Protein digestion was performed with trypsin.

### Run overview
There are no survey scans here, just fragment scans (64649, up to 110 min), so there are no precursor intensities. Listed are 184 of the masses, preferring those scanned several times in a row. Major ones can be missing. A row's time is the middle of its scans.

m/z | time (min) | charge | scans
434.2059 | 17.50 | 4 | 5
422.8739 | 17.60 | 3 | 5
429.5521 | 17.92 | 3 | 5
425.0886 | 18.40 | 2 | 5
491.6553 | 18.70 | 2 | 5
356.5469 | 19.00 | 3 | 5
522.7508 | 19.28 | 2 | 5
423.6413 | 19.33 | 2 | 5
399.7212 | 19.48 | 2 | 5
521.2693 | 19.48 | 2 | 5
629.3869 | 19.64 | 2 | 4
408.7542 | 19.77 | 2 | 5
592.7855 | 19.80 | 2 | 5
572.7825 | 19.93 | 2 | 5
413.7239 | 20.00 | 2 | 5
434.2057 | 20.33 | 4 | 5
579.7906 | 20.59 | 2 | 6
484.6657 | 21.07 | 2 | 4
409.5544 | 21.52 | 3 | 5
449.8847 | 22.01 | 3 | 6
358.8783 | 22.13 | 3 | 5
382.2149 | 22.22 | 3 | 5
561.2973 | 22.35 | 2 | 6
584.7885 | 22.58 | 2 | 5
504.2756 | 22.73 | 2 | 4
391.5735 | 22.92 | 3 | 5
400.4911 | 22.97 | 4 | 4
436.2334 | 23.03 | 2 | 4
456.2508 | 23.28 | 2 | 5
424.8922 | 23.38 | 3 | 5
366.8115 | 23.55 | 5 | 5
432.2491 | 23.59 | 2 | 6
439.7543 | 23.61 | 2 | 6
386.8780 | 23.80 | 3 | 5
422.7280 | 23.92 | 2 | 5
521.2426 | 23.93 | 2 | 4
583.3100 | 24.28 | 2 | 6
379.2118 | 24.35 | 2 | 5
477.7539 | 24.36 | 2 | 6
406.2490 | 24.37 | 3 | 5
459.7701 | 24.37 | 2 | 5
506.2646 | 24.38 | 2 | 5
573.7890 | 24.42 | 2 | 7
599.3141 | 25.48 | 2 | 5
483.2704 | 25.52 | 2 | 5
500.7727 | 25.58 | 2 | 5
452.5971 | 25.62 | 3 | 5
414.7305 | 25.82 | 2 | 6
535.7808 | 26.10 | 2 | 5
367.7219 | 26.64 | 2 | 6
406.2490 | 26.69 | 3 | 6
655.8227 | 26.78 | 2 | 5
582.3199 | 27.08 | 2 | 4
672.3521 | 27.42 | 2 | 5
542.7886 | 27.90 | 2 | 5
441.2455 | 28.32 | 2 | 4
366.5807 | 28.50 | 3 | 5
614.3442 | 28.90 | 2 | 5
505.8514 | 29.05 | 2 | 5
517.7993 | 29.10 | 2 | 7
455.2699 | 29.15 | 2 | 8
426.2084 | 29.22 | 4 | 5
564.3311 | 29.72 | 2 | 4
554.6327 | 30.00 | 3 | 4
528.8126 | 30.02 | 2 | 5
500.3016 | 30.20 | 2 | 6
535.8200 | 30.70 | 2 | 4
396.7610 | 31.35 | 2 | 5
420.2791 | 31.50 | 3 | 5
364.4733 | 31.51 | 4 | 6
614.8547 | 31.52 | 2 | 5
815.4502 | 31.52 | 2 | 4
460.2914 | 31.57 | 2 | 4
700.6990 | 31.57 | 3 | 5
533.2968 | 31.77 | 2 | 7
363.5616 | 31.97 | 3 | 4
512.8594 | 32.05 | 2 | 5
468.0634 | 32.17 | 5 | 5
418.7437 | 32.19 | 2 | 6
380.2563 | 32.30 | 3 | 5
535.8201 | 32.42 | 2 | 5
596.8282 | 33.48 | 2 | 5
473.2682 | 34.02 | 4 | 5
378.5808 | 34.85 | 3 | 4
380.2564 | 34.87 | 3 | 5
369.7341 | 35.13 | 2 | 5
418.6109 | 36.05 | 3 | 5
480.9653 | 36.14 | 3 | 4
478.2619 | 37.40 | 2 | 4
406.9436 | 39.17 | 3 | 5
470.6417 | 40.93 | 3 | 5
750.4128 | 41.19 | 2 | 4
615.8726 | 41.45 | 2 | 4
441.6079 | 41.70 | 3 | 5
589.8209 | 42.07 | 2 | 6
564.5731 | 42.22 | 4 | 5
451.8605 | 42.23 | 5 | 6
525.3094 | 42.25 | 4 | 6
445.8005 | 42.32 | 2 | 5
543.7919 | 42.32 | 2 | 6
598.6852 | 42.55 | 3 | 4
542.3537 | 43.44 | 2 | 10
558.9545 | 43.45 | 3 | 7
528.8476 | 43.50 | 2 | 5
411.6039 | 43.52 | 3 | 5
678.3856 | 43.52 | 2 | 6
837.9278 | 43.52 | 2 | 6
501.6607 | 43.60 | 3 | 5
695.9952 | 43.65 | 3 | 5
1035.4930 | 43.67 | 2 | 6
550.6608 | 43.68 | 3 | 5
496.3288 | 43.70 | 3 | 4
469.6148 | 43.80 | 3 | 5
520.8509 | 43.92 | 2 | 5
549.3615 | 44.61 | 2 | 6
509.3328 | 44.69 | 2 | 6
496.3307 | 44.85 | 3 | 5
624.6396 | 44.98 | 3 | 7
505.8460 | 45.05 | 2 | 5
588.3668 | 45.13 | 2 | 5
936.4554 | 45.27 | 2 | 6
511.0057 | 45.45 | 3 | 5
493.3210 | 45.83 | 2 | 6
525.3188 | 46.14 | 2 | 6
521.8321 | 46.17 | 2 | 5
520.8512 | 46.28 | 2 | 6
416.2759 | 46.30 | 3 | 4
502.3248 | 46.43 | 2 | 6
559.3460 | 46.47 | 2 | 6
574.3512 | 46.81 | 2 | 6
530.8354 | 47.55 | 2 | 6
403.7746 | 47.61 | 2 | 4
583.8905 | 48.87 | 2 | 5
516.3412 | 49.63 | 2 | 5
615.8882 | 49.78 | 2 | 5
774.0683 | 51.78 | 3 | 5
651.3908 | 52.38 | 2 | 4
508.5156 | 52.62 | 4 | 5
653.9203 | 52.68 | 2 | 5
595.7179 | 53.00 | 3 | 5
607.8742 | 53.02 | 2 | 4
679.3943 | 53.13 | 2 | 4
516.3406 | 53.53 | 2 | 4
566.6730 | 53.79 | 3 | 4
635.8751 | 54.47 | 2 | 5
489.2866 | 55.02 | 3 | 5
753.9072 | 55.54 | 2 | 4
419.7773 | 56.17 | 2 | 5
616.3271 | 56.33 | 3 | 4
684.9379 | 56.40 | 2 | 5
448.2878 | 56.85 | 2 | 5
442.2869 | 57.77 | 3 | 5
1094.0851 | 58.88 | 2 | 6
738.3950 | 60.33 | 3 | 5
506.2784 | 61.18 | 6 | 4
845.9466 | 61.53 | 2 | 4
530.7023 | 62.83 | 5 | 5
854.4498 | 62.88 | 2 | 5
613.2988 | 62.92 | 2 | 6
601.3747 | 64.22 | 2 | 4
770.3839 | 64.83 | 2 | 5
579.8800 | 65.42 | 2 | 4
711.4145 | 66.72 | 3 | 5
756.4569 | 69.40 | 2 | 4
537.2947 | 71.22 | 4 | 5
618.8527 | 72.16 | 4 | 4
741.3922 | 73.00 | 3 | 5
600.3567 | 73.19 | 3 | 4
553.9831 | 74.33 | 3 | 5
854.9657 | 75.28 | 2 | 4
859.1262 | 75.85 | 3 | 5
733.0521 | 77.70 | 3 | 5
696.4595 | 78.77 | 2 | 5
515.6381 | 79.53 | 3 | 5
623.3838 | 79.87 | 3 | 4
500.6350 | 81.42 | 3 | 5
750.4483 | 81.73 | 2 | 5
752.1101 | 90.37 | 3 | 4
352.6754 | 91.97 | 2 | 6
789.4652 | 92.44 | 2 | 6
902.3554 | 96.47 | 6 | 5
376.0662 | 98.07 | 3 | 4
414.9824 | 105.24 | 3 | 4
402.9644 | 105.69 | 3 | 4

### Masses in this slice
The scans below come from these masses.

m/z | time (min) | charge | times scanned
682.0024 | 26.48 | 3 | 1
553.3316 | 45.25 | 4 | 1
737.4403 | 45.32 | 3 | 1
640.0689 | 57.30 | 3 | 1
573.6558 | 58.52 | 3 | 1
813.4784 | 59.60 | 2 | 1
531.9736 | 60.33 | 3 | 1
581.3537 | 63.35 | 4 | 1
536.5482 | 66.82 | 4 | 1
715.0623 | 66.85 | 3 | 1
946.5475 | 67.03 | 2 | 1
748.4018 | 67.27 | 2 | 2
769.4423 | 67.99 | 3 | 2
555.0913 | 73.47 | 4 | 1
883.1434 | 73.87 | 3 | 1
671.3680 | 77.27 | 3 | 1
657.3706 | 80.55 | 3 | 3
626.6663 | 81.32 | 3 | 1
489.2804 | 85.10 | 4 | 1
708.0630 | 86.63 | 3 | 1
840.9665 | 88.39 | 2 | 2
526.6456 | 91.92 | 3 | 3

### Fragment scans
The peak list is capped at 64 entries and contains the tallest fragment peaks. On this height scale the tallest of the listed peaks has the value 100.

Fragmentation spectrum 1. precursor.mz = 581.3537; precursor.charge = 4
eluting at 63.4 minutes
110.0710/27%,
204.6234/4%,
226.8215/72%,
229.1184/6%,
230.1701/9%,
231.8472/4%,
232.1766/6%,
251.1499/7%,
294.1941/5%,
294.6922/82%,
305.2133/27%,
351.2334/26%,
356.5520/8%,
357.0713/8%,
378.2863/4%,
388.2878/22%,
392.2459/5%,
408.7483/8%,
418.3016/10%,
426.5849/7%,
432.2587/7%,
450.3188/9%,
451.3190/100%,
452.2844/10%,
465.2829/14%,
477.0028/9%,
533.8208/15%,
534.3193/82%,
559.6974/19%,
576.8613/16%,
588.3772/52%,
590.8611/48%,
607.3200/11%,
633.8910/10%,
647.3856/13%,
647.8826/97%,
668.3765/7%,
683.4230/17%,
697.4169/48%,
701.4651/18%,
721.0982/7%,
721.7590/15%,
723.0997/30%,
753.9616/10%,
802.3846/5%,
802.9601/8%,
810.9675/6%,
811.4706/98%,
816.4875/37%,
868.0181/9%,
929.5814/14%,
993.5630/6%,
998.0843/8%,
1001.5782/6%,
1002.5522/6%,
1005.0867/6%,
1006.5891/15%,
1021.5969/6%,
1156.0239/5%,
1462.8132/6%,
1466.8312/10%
Peptide matches:
* (+304.21)-SENK(+304.21)LNVIDLHK(+304.21) - 99%
Peak identities: immonium H 110.0710, int(ID) 229.1184, int(LH) 251.1499, y2^2 294.6922, cleaved tag 305.2133, y3^2 351.2334, b1 392.2459, y4^2 408.7483, y1 451.3190, b4^2 534.3193, y2 588.3772, b5^2 590.8611, b6^2 647.8826, b7^2 697.4169, y3 701.4651, b8^2 753.9616, b9-17^2 802.9601, b9^2 811.4706, y4 816.4875, b10^2 868.0181

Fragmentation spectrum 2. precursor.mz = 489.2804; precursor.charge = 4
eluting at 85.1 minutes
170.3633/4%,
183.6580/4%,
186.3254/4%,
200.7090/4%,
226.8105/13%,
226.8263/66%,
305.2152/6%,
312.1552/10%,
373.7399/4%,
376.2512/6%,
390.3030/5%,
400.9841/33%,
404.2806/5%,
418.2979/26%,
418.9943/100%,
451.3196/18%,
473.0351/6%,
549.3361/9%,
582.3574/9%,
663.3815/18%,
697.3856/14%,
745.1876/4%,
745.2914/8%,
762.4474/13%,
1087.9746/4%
Peptide matches:
* (+304.21)-IMNVLGEPVDMK(+304.21) - 99%
Peak identities: cleaved tag 305.2152, int(PVD) 312.1552, a1 390.3030, b1 418.2979, y1 451.3196, b2 549.3361, y2 582.3574, b3 663.3815, y3 697.3856, b4 762.4474

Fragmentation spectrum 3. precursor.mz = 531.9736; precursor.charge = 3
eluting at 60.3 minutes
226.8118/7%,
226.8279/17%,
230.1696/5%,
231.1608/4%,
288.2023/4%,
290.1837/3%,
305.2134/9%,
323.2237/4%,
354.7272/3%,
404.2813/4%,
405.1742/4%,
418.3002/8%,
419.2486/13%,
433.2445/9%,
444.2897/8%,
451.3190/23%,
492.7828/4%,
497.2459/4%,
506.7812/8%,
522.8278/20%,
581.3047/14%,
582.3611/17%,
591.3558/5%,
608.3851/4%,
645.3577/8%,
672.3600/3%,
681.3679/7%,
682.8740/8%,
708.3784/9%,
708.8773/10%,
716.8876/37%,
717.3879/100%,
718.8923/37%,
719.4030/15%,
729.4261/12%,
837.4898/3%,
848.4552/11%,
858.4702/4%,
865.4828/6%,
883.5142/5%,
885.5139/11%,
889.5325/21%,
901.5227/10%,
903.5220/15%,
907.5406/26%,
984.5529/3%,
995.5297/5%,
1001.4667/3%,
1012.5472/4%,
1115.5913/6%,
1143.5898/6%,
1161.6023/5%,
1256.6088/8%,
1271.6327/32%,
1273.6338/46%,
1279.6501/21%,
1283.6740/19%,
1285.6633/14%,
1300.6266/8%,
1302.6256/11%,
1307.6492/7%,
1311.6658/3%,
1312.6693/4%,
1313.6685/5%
Peptide matches:
* (+304.21)-RFQEFMK(+304.21) - 99%
Peak identities: b1^2 231.1608, cleaved tag 305.2134, b4^2 433.2445, y1 451.3190, b5^2 506.7812, y2 582.3611, b2-17 591.3558, b2 608.3851, y3 729.4261, a4 837.4898, b4-17 848.4552, y4 858.4702, b4 865.4828, a5 984.5529, b5-17 995.5297, b5 1012.5472, y6-18 1115.5913, b6 1143.5898

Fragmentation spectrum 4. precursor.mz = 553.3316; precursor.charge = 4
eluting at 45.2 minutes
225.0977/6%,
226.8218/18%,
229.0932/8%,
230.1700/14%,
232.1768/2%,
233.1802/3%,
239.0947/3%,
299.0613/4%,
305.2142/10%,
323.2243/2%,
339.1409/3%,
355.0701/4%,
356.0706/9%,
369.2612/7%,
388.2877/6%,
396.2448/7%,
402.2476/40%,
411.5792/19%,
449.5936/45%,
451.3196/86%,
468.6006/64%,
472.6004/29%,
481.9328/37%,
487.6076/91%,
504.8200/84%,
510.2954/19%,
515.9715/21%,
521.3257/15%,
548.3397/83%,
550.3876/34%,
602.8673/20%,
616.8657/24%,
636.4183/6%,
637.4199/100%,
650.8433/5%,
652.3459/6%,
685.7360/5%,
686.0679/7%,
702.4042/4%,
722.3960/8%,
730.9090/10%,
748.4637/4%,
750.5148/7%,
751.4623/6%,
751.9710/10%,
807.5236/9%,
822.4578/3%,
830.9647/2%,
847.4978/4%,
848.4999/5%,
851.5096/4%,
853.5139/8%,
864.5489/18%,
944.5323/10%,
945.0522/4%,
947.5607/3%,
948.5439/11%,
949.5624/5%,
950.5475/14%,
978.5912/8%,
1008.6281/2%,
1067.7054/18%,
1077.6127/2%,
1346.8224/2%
Peptide matches:
* (+304.21)-K(+304.21)VGDSHNGGISVK(+304.21) - 99%
Peak identities: int(SH) 225.0977, int(NGG) 229.0932, cleaved tag 305.2142, int(SHN) 339.1409, b1^2 369.2612, b6^3 411.5792, b7^3 449.5936, y1 451.3196, b8^3 468.6006, b9^3 487.6076, b4^2 504.8200, b5^2 548.3397, y2 550.3876, b6^2 616.8657, y3 637.4199, y10-17^2 650.8433, b8^2 702.4042, b9-17^2 722.3960, b9^2 730.9090, y5 807.5236, b11-17^2 822.4578, b11^2 830.9647, y6 864.5489, y7 978.5912, b4 1008.6281

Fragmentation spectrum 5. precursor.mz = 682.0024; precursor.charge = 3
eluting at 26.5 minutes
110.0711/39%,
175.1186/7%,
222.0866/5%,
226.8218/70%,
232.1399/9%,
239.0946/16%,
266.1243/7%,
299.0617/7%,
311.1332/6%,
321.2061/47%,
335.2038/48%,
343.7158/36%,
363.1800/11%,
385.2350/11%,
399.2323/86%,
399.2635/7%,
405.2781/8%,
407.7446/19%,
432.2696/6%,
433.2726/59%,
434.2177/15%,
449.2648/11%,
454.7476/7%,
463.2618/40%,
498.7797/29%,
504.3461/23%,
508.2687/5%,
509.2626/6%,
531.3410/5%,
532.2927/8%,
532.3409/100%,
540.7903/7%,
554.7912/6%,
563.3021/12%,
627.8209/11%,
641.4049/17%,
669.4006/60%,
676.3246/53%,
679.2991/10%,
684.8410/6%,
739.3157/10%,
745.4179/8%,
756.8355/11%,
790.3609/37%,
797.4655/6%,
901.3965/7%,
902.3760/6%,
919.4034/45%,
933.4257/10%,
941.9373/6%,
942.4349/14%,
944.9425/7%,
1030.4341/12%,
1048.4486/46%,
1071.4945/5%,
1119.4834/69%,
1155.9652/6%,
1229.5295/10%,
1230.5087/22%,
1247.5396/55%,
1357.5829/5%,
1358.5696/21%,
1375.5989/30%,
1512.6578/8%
Peptide matches:
* (+304.21)-QVHQQAEENNQAMGR - 99%
Peak identities: immonium H 110.0711, y1 175.1186, y2 232.1399, int(HQ) 266.1243, b3^2 335.2038, y3 363.1800, b4^2 399.2323, a1 405.2781, b1 433.2726, y4 434.2177, b5-17^2 454.7476, b5^2 463.2618, b6^2 498.7797, a2 504.3461, b2 532.3409, b7-17^2 554.7912, b7^2 563.3021, b8^2 627.8209, a3 641.4049, b3 669.4006, y6 676.3246, y12-18^2 679.2991, b9^2 684.8410, y13^2 756.8355, y7 790.3609, b4 797.4655, y8-18 901.3965, y8-17 902.3760, y8 919.4034, y9-18 1030.4341, y9 1048.4486, y10 1119.4834, y11-18 1229.5295, y11-17 1230.5087, y11 1247.5396, y12-18 1357.5829, y12-17 1358.5696, y12 1375.5989, y13 1512.6578

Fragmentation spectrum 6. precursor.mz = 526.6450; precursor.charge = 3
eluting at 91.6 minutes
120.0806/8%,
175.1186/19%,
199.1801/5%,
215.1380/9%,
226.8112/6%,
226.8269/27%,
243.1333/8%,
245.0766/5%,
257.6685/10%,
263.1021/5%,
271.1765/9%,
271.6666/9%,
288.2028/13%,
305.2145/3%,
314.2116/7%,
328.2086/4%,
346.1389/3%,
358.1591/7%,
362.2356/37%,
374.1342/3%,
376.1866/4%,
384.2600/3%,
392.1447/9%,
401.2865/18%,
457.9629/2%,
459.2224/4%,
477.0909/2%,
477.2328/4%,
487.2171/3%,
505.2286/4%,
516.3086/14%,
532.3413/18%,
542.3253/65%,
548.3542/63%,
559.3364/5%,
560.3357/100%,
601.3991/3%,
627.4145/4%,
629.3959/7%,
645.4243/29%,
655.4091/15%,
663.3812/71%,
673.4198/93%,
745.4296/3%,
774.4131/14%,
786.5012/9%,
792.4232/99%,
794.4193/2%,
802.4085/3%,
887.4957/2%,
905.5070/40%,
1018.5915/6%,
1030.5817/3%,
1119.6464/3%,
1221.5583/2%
Peptide matches:
* (+304.21)-GPTLLEDFILR - 99%
Peak identities: immonium F 120.0806, y1 175.1186, int(TL) 215.1380, int(LE) 243.1333, int(ED) 245.0766, int(DF) 263.1021, y2-17 271.1765, y2 288.2028, cleaved tag 305.2145, int(LED) 358.1591, b1 362.2356, int(EDF-18) 374.1342, int(DFI) 376.1866, y3-17 384.2600, int(EDF) 392.1447, y3 401.2865, int(LEDF) 505.2286, a3 532.3413, b3-18 542.3253, y4 548.3542, b3 560.3357, a4 645.4243, b4-18 655.4091, y5 663.3812, b4 673.4198, y6-18 774.4131, b5 786.5012, y6 792.4232, y7-18 887.4957, y7 905.5070, y8 1018.5915, b7 1030.5817, y9 1119.6464

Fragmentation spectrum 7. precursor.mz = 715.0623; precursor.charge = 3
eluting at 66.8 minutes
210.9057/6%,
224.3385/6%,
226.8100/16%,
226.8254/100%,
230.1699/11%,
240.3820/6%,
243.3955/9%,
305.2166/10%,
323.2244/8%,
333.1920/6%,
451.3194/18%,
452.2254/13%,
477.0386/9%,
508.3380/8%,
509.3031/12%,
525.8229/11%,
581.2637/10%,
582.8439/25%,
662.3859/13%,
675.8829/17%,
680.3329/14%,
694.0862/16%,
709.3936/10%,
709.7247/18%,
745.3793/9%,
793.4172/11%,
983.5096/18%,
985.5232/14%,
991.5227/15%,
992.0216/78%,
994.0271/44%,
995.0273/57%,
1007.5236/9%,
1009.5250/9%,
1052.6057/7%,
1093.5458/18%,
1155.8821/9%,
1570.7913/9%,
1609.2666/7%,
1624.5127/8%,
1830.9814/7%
Peptide matches:
* (+304.21)-LRPEIHNWIVENYR - 90%
Peak identities: cleaved tag 305.2166, y3 452.2254, b6^2 525.8229, y4 581.2637, b7^2 582.8439, b8^2 675.8829, y5 680.3329, prec-17^3 709.3936, prec-17^3 iso1 709.7247, y6 793.4172, y8 1093.5458

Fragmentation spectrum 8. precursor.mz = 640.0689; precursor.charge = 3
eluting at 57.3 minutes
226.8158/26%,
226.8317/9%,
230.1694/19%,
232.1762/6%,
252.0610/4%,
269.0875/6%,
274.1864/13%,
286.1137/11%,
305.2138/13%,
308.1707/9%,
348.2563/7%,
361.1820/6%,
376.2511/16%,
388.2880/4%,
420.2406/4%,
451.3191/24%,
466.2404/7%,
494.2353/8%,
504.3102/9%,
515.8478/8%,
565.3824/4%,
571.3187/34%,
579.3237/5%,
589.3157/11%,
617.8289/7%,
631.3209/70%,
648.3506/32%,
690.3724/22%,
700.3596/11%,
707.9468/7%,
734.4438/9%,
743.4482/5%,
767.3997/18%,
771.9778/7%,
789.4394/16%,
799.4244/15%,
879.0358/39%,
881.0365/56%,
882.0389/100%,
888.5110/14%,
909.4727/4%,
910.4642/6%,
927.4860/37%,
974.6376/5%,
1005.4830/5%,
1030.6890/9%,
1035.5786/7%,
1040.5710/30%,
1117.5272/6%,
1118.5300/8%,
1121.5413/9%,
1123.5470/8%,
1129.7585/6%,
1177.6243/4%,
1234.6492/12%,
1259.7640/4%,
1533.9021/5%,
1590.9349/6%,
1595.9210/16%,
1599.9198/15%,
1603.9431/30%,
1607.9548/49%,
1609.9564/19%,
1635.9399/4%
Peptide matches:
* (+304.21)-AQGEVVFK(+304.21)K(+304.21) - 99%
Peak identities: cleaved tag 305.2138, a1 348.2563, b1 376.2511, y1 451.3191, b2 504.3102, y3^2 515.8478, y4^2 565.3824, b4 690.3724, y7^2 707.9468, b8^2 734.4438, y8^2 771.9778, b5 789.4394, b6 888.5110, y3 1030.6890, b7 1035.5786, y4 1129.7585

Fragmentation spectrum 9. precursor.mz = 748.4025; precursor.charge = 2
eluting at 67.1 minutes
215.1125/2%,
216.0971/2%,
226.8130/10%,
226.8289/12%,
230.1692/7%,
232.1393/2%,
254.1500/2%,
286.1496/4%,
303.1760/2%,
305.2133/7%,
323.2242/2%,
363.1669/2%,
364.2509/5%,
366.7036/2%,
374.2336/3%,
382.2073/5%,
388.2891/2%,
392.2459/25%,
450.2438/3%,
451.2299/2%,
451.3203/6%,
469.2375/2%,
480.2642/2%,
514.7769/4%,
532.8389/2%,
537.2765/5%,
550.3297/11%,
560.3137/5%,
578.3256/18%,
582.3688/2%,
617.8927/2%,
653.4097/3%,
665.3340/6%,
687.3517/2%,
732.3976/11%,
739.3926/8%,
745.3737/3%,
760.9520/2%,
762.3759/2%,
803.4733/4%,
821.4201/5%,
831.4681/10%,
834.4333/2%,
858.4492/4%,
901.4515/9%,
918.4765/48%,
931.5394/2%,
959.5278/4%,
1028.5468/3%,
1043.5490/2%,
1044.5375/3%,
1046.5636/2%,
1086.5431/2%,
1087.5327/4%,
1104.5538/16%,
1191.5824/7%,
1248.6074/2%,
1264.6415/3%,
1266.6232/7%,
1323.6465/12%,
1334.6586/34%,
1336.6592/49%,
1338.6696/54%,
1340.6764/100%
Peptide matches:
* (+304.21)-SWPGVQSFAGR - 99%
Peak identities: y2-17 215.1125, y2 232.1393, int(PGV) 254.1500, y3-17 286.1496, y3 303.1760, cleaved tag 305.2133, int(QSF) 363.1669, a1 364.2509, int(PGVQ) 382.2073, b1 392.2459, y4 450.2438, y9-17^2 451.2299, int(PGVQS) 469.2375, y5 537.2765, a2 550.3297, b2-18 560.3137, b2 578.3256, y6 665.3340, b4 732.3976, prec-18^2 739.3926, a5 803.4733, y8 821.4201, b5 831.4681, y9-17 901.4515, y9 918.4765, b6 959.5278, b7-18 1028.5468, b7 1046.5636, y10-18 1086.5431, y10-17 1087.5327, y10 1104.5538

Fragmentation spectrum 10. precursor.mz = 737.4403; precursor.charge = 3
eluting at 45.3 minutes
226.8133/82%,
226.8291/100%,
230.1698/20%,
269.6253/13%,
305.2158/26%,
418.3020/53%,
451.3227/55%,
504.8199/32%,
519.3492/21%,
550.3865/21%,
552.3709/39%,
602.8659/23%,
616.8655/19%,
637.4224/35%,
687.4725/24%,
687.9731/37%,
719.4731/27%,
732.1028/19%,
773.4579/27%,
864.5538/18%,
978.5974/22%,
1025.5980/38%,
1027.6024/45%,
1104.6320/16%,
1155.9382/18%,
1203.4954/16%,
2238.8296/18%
The same neutral mass as scan 4, in a different charge state and at about the same time. Shared peaks include that scan's b4^2, b6^2, y1, y2, y3, y6 and y7.
Peptide matches:
* (+304.21)-K(+304.21)VGDSHNGGISVK(+304.21) - 99%
Peak identities: cleaved tag 305.2158, y1 451.3227, b4^2 504.8199, y2 550.3865, b6^2 616.8655, y3 637.4224, y6 864.5538, y7 978.5974

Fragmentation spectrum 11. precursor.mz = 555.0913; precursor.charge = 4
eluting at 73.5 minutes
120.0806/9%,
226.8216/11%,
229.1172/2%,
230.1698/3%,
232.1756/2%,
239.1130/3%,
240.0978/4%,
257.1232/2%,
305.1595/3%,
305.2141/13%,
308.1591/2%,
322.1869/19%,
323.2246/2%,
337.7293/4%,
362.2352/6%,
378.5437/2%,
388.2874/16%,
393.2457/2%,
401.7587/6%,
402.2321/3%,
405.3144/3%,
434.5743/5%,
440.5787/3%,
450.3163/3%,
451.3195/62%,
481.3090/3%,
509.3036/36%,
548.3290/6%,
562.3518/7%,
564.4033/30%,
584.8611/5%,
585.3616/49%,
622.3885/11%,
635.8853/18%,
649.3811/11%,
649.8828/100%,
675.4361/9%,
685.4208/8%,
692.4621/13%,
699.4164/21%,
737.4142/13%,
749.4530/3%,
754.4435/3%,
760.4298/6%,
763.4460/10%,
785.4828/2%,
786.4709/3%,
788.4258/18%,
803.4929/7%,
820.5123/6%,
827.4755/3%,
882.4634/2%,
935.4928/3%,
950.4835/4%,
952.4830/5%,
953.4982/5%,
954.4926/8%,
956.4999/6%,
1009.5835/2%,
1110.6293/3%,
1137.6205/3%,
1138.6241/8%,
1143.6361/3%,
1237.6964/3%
Peptide matches:
* (+304.21)-GFLDK(+304.21)EVQQLK(+304.21) - 99%
Peak identities: immonium F 120.0806, int(LD) 229.1172, int(QQ) 257.1232, cleaved tag 305.2141, b1 362.2352, y1 451.3195, a2 481.3090, b2 509.3036, int(K(+304.21)E) 562.3518, y2 564.4033, b5^2 585.3616, b3 622.3885, b6^2 649.8828, y3-17 675.4361, y3 692.4621, b7^2 699.4164, b4 737.4142, b8-18^2 754.4435, b8^2 763.4460, y4-17 803.4929, y4 820.5123, b9^2 827.4755

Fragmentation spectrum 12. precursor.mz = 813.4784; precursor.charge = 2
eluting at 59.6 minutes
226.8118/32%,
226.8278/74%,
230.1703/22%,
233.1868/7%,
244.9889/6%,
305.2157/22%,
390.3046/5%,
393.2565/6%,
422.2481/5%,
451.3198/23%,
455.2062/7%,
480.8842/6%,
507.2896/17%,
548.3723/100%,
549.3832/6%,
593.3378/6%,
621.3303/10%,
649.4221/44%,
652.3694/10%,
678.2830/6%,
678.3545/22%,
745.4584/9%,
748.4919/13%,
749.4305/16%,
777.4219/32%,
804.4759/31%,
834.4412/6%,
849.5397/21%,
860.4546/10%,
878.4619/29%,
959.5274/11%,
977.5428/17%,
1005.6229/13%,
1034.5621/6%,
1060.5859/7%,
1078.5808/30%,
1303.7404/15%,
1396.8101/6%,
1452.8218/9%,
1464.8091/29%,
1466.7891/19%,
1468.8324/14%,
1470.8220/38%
Peptide matches:
* (+304.21)-W(+15.99)NGVTVTPK(+304.21) - 90%
Peak identities: cleaved tag 305.2157, y1 451.3198, b1 507.2896, y2 548.3723, a2 593.3378, b2 621.3303, y3 649.4221, b3 678.3545, y4 748.4919, a4 749.4305, b4 777.4219, prec-18^2 804.4759, y5 849.5397, b5-18 860.4546, b5 878.4619, b6-18 959.5274, b6 977.5428, y7 1005.6229, b7-18 1060.5859, b7 1078.5808

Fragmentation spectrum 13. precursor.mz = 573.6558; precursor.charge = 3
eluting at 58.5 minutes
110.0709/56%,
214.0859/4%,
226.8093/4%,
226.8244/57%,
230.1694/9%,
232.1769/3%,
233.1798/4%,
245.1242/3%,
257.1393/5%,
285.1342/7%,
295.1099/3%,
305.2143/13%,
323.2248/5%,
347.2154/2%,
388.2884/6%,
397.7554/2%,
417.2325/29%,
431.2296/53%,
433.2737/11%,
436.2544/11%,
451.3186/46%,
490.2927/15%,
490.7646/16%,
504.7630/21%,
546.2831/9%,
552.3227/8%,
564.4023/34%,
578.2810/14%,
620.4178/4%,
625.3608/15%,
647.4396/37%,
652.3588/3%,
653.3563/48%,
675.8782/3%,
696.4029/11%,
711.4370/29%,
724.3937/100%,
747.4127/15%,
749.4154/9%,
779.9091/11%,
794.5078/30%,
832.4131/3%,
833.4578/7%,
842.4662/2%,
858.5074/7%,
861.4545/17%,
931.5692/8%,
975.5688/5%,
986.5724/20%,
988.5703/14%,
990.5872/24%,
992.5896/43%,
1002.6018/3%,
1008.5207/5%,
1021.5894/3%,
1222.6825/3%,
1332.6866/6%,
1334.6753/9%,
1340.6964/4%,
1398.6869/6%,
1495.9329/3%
Peptide matches:
* (+304.21)-QGYAHFM(+15.99)LK(+304.21) - 99%
Peak identities: immonium H 110.0709, int(HF-28) 257.1393, int(HF) 285.1342, int(FM(+15.99)) 295.1099, cleaved tag 305.2143, b5^2 431.2296, b1 433.2737, y1 451.3186, b2 490.2927, b6^2 504.7630, prec-64^3 552.3227, y2 564.4023, b7^2 578.2810, a3 625.3608, y3-64 647.4396, b3 653.3563, a4 696.4029, y3 711.4370, b4 724.3937, y4-64 794.5078, a5 833.4578, y4 858.5074, b5 861.4545, y5-64 931.5692, y6-64 1002.6018, b6 1008.5207, y8-64 1222.6825

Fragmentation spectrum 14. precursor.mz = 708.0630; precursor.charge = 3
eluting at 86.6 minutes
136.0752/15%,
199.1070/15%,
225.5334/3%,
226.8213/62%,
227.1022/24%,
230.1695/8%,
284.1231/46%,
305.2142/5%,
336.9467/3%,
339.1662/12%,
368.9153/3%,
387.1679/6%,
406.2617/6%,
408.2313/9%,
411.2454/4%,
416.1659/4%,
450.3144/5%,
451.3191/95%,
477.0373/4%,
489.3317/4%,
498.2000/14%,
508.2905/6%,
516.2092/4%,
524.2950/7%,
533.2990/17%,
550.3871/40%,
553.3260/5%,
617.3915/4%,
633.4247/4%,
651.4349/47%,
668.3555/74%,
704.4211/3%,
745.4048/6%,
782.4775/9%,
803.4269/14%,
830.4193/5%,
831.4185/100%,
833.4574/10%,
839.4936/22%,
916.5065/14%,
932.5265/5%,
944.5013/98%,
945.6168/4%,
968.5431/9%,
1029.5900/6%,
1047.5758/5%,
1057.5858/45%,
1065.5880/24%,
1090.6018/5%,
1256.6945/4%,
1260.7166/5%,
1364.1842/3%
Peptide matches:
* (+304.21)-TFDYLLPEGMTVK(+304.21) - 99%
Peak identities: immonium Y 136.0752, int(PE-28) 199.1070, int(PE) 227.1022, int(PEG) 284.1231, cleaved tag 305.2142, b1 406.2617, y5-18^2 411.2454, y1 451.3191, int(PEGMT) 516.2092, y7-18^2 524.2950, y7^2 533.2990, y2 550.3871, b2 553.3260, y3-18 633.4247, y3 651.4349, b3 668.3555, y4 782.4775, a4 803.4269, b4 831.4185, y5 839.4936, a5 916.5065, b5 944.5013, y6 968.5431, a6 1029.5900, y7-18 1047.5758, b6 1057.5858, y7 1065.5880

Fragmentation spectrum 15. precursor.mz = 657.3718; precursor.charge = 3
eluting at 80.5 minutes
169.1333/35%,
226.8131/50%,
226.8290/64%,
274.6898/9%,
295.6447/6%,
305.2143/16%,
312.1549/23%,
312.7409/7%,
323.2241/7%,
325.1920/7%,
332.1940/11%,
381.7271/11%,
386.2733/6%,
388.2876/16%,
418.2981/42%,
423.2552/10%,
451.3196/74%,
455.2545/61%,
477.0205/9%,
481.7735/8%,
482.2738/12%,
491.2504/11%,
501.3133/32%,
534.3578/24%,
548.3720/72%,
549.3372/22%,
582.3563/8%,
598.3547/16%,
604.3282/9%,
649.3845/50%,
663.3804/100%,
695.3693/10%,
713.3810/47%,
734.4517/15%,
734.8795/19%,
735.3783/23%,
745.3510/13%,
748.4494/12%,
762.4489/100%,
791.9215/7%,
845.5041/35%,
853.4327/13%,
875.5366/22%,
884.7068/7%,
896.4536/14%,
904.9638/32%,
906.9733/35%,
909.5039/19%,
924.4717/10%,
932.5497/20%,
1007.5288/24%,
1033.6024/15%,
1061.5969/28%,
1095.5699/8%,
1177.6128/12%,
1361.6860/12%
Relative to scan 2, this peptide measures about 16.00 Da heavier. Recurring here: that scan's b1, b2, b3, b4 and y1. Shifted by that mass: that scan's y2 to 598.3547, y3 to 713.3810.
Peptide matches:
* (+304.21)-IMNVLGEPVDM(+15.99)K(+304.21) - 99%
Peak identities: cleaved tag 305.2143, int(PVD) 312.1549, b1 418.2981, y5-64^2 423.2552, y1 451.3196, y5^2 455.2545, y2-64 534.3578, b2 549.3372, y2 598.3547, y3-64 649.3845, b3 663.3804, y3-18 695.3693, y3 713.3810, a4 734.4517, y4-64 748.4494, b4 762.4489, y5-64 845.5041, b5 875.5366, y5 909.5039, b6 932.5497, a7 1033.6024, b7 1061.5969, y7 1095.5699

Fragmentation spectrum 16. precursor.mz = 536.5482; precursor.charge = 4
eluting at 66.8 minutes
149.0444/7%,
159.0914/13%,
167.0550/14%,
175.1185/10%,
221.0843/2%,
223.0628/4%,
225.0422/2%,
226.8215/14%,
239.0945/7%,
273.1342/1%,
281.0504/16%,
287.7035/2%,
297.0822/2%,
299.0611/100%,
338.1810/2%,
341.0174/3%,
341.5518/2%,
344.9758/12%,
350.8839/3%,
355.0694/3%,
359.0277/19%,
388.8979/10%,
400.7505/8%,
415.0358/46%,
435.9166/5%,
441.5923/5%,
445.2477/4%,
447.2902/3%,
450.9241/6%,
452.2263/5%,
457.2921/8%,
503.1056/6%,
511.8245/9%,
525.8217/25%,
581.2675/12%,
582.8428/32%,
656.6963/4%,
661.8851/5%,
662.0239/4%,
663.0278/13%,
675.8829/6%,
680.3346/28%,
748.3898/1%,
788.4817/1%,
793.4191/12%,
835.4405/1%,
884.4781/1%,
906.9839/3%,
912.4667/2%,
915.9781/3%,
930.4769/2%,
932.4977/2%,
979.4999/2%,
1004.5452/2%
Same neutral mass as scan 7, at another charge and at about the same time. Recurring here: that scan's b6^2, b7^2, b8^2, y3, y4, y5 and y6.
Peptide matches:
* (+304.21)-LRPEIHNWIVENYR - 99%
Peak identities: immonium W 159.0914, y1 175.1185, b2^2 287.7035, y2 338.1810, b6^3 350.8839, b7^3 388.8979, b4^2 400.7505, b8^3 450.9241, y3 452.2263, b5^2 457.2921, b6^2 525.8217, y4 581.2675, b7^2 582.8428, b8^2 675.8829, y5 680.3346, y6 793.4191, y7 979.4999

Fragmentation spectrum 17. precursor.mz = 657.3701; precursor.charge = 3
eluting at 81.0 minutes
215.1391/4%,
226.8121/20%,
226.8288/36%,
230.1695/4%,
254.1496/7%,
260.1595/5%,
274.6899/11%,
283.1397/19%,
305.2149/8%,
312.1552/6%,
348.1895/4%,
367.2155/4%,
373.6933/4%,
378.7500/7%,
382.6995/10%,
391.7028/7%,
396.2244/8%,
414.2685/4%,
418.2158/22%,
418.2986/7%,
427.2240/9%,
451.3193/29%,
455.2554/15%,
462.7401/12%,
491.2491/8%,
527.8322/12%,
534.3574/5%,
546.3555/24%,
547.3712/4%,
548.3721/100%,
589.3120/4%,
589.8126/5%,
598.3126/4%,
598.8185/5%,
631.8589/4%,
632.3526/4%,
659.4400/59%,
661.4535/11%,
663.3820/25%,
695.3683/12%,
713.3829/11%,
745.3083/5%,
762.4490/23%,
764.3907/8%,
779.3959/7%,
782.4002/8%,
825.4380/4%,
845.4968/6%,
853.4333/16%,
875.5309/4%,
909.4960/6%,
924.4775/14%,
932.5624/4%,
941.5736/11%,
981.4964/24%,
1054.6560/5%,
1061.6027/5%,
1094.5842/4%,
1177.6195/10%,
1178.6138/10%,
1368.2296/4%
The same precursor as scan 15 and at about the same time. Shared peaks include that scan's b4, b5, b6, b7, y1, y3, y5 and y5^2.
Peptide matches:
* (+304.21)-IMNVLGEPVDM(+15.99)K(+304.21) - 99%
Peak identities: cleaved tag 305.2149, y3-18^2 348.1895, b1 418.2986, y1 451.3193, y5^2 455.2554, y2-64 534.3574, b3 663.3820, y3-18 695.3683, y3 713.3829, b4 762.4490, b5 875.5309, y5 909.4960, b6 932.5624, b7 1061.6027
Probable second peptide in the scan: (+304.21)-NFESAAGLTIIPK(+304.21) (3+, m/z 657.06): y2 548.3721, y3 661.4535, b4 782.4002, b5 853.4333, b6 924.4775, b7 981.4964, b8 1094.5842

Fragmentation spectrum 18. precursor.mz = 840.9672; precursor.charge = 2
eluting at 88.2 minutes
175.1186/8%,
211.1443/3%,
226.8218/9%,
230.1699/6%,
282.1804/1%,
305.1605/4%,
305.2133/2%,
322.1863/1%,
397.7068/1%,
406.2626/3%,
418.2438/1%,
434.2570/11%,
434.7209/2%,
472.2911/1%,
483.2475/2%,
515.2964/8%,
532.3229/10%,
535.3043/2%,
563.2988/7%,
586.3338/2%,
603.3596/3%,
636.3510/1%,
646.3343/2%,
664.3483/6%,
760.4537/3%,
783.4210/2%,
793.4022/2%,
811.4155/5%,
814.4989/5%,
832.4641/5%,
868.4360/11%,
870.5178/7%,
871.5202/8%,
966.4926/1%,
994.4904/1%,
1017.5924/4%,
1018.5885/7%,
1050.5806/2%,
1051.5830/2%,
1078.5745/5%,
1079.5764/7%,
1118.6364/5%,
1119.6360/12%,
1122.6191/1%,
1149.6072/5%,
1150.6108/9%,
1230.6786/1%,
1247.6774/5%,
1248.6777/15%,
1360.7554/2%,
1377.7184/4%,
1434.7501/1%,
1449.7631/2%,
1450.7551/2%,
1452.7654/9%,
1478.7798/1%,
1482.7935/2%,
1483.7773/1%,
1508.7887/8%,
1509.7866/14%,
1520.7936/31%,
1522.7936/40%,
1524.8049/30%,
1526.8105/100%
Peptide matches:
* (+304.21)-EETFGPLAPLFR - 99%
Peak identities: y1 175.1186, int(PLA) 282.1804, y2-17 305.1605, cleaved tag 305.2133, y2 322.1863, a1 406.2626, y3-17 418.2438, b1 434.2570, y4-17 515.2964, y4 532.3229, a2 535.3043, b2 563.2988, y5-17 586.3338, y5 603.3596, a3 636.3510, b3-18 646.3343, b3 664.3483, a4 783.4210, b4-18 793.4022, b4 811.4155, b5 868.4360, y8 870.5178, y9 1017.5924, a7 1050.5806, a7 iso1 1051.5830, b7 1078.5745, y10 1118.6364, b8 1149.6072, y11 1247.6774

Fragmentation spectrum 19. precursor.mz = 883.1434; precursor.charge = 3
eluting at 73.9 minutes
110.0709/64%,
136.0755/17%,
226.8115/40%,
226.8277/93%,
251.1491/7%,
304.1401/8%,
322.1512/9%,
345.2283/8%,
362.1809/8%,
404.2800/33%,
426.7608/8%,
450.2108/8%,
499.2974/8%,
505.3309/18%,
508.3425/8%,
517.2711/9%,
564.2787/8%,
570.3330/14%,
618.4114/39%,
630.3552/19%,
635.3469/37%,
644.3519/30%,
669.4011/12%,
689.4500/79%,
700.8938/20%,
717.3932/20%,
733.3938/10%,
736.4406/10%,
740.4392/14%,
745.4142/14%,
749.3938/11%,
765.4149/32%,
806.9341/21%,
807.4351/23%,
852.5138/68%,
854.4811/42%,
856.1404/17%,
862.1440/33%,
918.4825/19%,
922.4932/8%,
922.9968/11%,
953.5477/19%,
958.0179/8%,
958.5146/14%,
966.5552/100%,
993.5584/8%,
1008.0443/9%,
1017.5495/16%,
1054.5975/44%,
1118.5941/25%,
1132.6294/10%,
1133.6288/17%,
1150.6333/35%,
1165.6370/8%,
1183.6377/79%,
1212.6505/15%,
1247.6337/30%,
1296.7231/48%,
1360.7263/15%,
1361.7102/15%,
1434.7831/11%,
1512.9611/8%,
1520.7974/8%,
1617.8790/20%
Peptide matches:
* (+304.21)-VTLAYNPSHLETVNAVALGM(+15.99)AR - 99%
Peak identities: immonium H 110.0709, immonium Y 136.0755, int(HL) 251.1491, int(PSH-18) 304.1401, int(PSH) 322.1512, b1 404.2800, y4 450.2108, y5-64 499.2974, b2 505.3309, int(PSHLE) 564.2787, y6-64 570.3330, b3 618.4114, b9-18^2 635.3469, b9^2 644.3519, y7-64 669.4011, b4 689.4500, b10^2 700.8938, y14-64^2 717.3932, y7 733.3938, y8-64 740.4392, y14^2 749.3938, b11^2 765.4149, b12-18^2 806.9341, b12-17^2 807.4351, b5 852.5138, y9-64 854.4811, y9 918.4825, b14^2 922.4932, b14^2 iso1 922.9968, y10-64 953.5477, b15^2 958.0179, b15^2 iso1 958.5146, b6 966.5552, y10 1017.5495, y11-64 1054.5975, y11 1118.5941, b8-18 1132.6294, b8 1150.6333, y12-64 1183.6377, y12 1247.6337, y13-64 1296.7231, y13 1360.7263

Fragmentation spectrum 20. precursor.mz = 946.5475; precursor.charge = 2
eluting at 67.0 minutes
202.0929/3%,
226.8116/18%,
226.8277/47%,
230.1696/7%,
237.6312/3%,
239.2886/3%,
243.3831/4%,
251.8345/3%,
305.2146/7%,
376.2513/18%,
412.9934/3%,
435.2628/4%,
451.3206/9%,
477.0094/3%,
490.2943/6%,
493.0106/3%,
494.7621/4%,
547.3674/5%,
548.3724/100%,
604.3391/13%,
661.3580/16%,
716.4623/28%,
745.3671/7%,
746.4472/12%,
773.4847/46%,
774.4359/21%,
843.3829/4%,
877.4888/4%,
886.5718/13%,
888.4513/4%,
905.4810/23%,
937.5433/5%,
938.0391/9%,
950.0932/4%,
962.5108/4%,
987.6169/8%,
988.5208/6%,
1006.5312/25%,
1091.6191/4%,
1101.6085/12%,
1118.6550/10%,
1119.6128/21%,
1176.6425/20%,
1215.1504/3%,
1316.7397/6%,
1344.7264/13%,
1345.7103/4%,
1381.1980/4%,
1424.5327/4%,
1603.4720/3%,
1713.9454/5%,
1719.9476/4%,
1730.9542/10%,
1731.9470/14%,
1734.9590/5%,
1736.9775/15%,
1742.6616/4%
Peptide matches:
* (+304.21)-ANNGLMTLGPAPK(+304.21) - 99%
Peak identities: cleaved tag 305.2146, b1 376.2513, y1 451.3206, b2 490.2943, y2 548.3724, b3 604.3391, b4 661.3580, y4 716.4623, a5 746.4472, y5 773.4847, b5 774.4359, a6 877.4888, y6 886.5718, b6-17 888.4513, b6 905.4810, prec-18^2 937.5433, prec-17^2 938.0391, y7 987.6169, b7-18 988.5208, b7 1006.5312, a8 1091.6191, b8-18 1101.6085, y8 1118.6550, b8 1119.6128, b9 1176.6425, a11 1316.7397, b11 1344.7264

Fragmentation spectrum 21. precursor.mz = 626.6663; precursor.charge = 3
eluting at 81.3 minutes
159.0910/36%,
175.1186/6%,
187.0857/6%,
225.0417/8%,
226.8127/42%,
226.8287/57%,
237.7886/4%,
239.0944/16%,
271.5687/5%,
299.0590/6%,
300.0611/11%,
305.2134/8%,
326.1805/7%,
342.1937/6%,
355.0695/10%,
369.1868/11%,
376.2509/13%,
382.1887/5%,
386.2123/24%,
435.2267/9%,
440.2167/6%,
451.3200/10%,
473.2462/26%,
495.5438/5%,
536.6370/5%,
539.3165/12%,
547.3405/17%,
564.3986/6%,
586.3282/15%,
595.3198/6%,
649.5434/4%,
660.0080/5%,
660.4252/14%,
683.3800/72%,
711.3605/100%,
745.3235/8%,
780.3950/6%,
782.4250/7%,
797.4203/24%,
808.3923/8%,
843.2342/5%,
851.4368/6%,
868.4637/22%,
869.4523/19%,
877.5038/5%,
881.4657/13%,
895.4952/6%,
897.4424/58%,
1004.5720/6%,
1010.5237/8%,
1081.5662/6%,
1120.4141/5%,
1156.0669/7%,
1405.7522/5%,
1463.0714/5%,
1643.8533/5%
Peptide matches:
* (+304.21)-AYGDWLANPLSPGGR - 99%
Peak identities: immonium W 159.0910, y1 175.1186, cleaved tag 305.2134, y7^2 342.1937, y4-17 369.1868, b1 376.2509, y4 386.2123, y5 473.2462, b2 539.3165, y6 586.3282, y7 683.3800, b4 711.3605, y8-17 780.3950, y8 797.4203, y9-17 851.4368, y9 868.4637, b5 897.4424, b6 1010.5237, b7 1081.5662, b10 1405.7522

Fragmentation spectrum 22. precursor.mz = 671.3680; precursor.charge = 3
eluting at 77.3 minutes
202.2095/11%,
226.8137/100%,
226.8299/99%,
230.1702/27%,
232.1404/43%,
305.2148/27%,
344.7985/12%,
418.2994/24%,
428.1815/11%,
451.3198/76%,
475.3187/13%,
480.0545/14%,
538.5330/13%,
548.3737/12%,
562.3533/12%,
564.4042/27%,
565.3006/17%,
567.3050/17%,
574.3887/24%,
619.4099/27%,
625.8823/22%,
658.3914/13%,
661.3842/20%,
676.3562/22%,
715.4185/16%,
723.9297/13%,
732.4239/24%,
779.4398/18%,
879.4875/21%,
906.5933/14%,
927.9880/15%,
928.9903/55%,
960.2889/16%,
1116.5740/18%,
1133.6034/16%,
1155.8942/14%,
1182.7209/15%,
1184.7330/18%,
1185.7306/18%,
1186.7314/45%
Peptide matches:
* (+304.21)-LQDAFPVLYTGRDGR - 75%
* other - 25%
Peak identities: y2 232.1404, cleaved tag 305.2148, b1 418.2994, y10^2 567.3050, b3 661.3842, y12^2 676.3562, b4 732.4239, b5 879.4875, y10-17 1116.5740, y10 1133.6034

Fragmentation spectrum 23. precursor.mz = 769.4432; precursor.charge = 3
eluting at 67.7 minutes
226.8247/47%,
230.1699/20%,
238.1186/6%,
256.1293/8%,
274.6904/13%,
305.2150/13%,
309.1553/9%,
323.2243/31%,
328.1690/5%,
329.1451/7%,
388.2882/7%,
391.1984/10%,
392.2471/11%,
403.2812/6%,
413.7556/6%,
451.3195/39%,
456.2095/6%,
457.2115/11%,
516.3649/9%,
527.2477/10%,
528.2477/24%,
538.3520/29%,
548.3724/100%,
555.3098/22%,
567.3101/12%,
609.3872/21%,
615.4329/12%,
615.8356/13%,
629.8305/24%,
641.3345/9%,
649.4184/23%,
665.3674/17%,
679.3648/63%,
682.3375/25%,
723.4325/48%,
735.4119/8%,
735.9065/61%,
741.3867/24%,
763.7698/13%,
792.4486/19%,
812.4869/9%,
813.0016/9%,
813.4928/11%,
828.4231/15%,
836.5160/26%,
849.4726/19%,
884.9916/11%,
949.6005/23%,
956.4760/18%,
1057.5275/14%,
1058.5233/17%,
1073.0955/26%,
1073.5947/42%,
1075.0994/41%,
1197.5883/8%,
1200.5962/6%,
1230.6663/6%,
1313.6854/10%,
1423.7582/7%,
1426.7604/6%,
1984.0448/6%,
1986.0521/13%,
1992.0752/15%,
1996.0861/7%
Peptide matches: none found

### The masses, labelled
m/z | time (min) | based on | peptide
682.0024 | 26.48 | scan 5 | (+304.21)-QVHQQAEENNQAMGR
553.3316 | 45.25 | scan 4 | (+304.21)-K(+304.21)VGDSHNGGISVK(+304.21)
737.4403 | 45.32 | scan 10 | (+304.21)-K(+304.21)VGDSHNGGISVK(+304.21)
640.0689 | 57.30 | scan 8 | (+304.21)-AQGEVVFK(+304.21)K(+304.21)
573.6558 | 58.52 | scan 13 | (+304.21)-QGYAHFM(+15.99)LK(+304.21)
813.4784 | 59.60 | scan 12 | (+304.21)-W(+15.99)NGVTVTPK(+304.21)
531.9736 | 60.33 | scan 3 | (+304.21)-RFQEFMK(+304.21)
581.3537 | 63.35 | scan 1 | (+304.21)-SENK(+304.21)LNVIDLHK(+304.21)
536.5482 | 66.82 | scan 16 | (+304.21)-LRPEIHNWIVENYR
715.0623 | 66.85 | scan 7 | (+304.21)-LRPEIHNWIVENYR
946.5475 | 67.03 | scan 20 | (+304.21)-ANNGLMTLGPAPK(+304.21)
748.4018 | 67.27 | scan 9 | (+304.21)-SWPGVQSFAGR
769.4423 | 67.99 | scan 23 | no label
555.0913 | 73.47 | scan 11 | (+304.21)-GFLDK(+304.21)EVQQLK(+304.21)
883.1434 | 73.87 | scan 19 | (+304.21)-VTLAYNPSHLETVNAVALGM(+15.99)AR
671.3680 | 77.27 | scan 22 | (+304.21)-LQDAFPVLYTGRDGR (uncertain)
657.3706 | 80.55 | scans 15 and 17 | (+304.21)-IMNVLGEPVDM(+15.99)K(+304.21)
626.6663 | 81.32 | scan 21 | (+304.21)-AYGDWLANPLSPGGR
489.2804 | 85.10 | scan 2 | (+304.21)-IMNVLGEPVDMK(+304.21)
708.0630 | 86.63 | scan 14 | (+304.21)-TFDYLLPEGMTVK(+304.21)
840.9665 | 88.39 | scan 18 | (+304.21)-EETFGPLAPLFR
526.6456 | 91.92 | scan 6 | (+304.21)-GPTLLEDFILR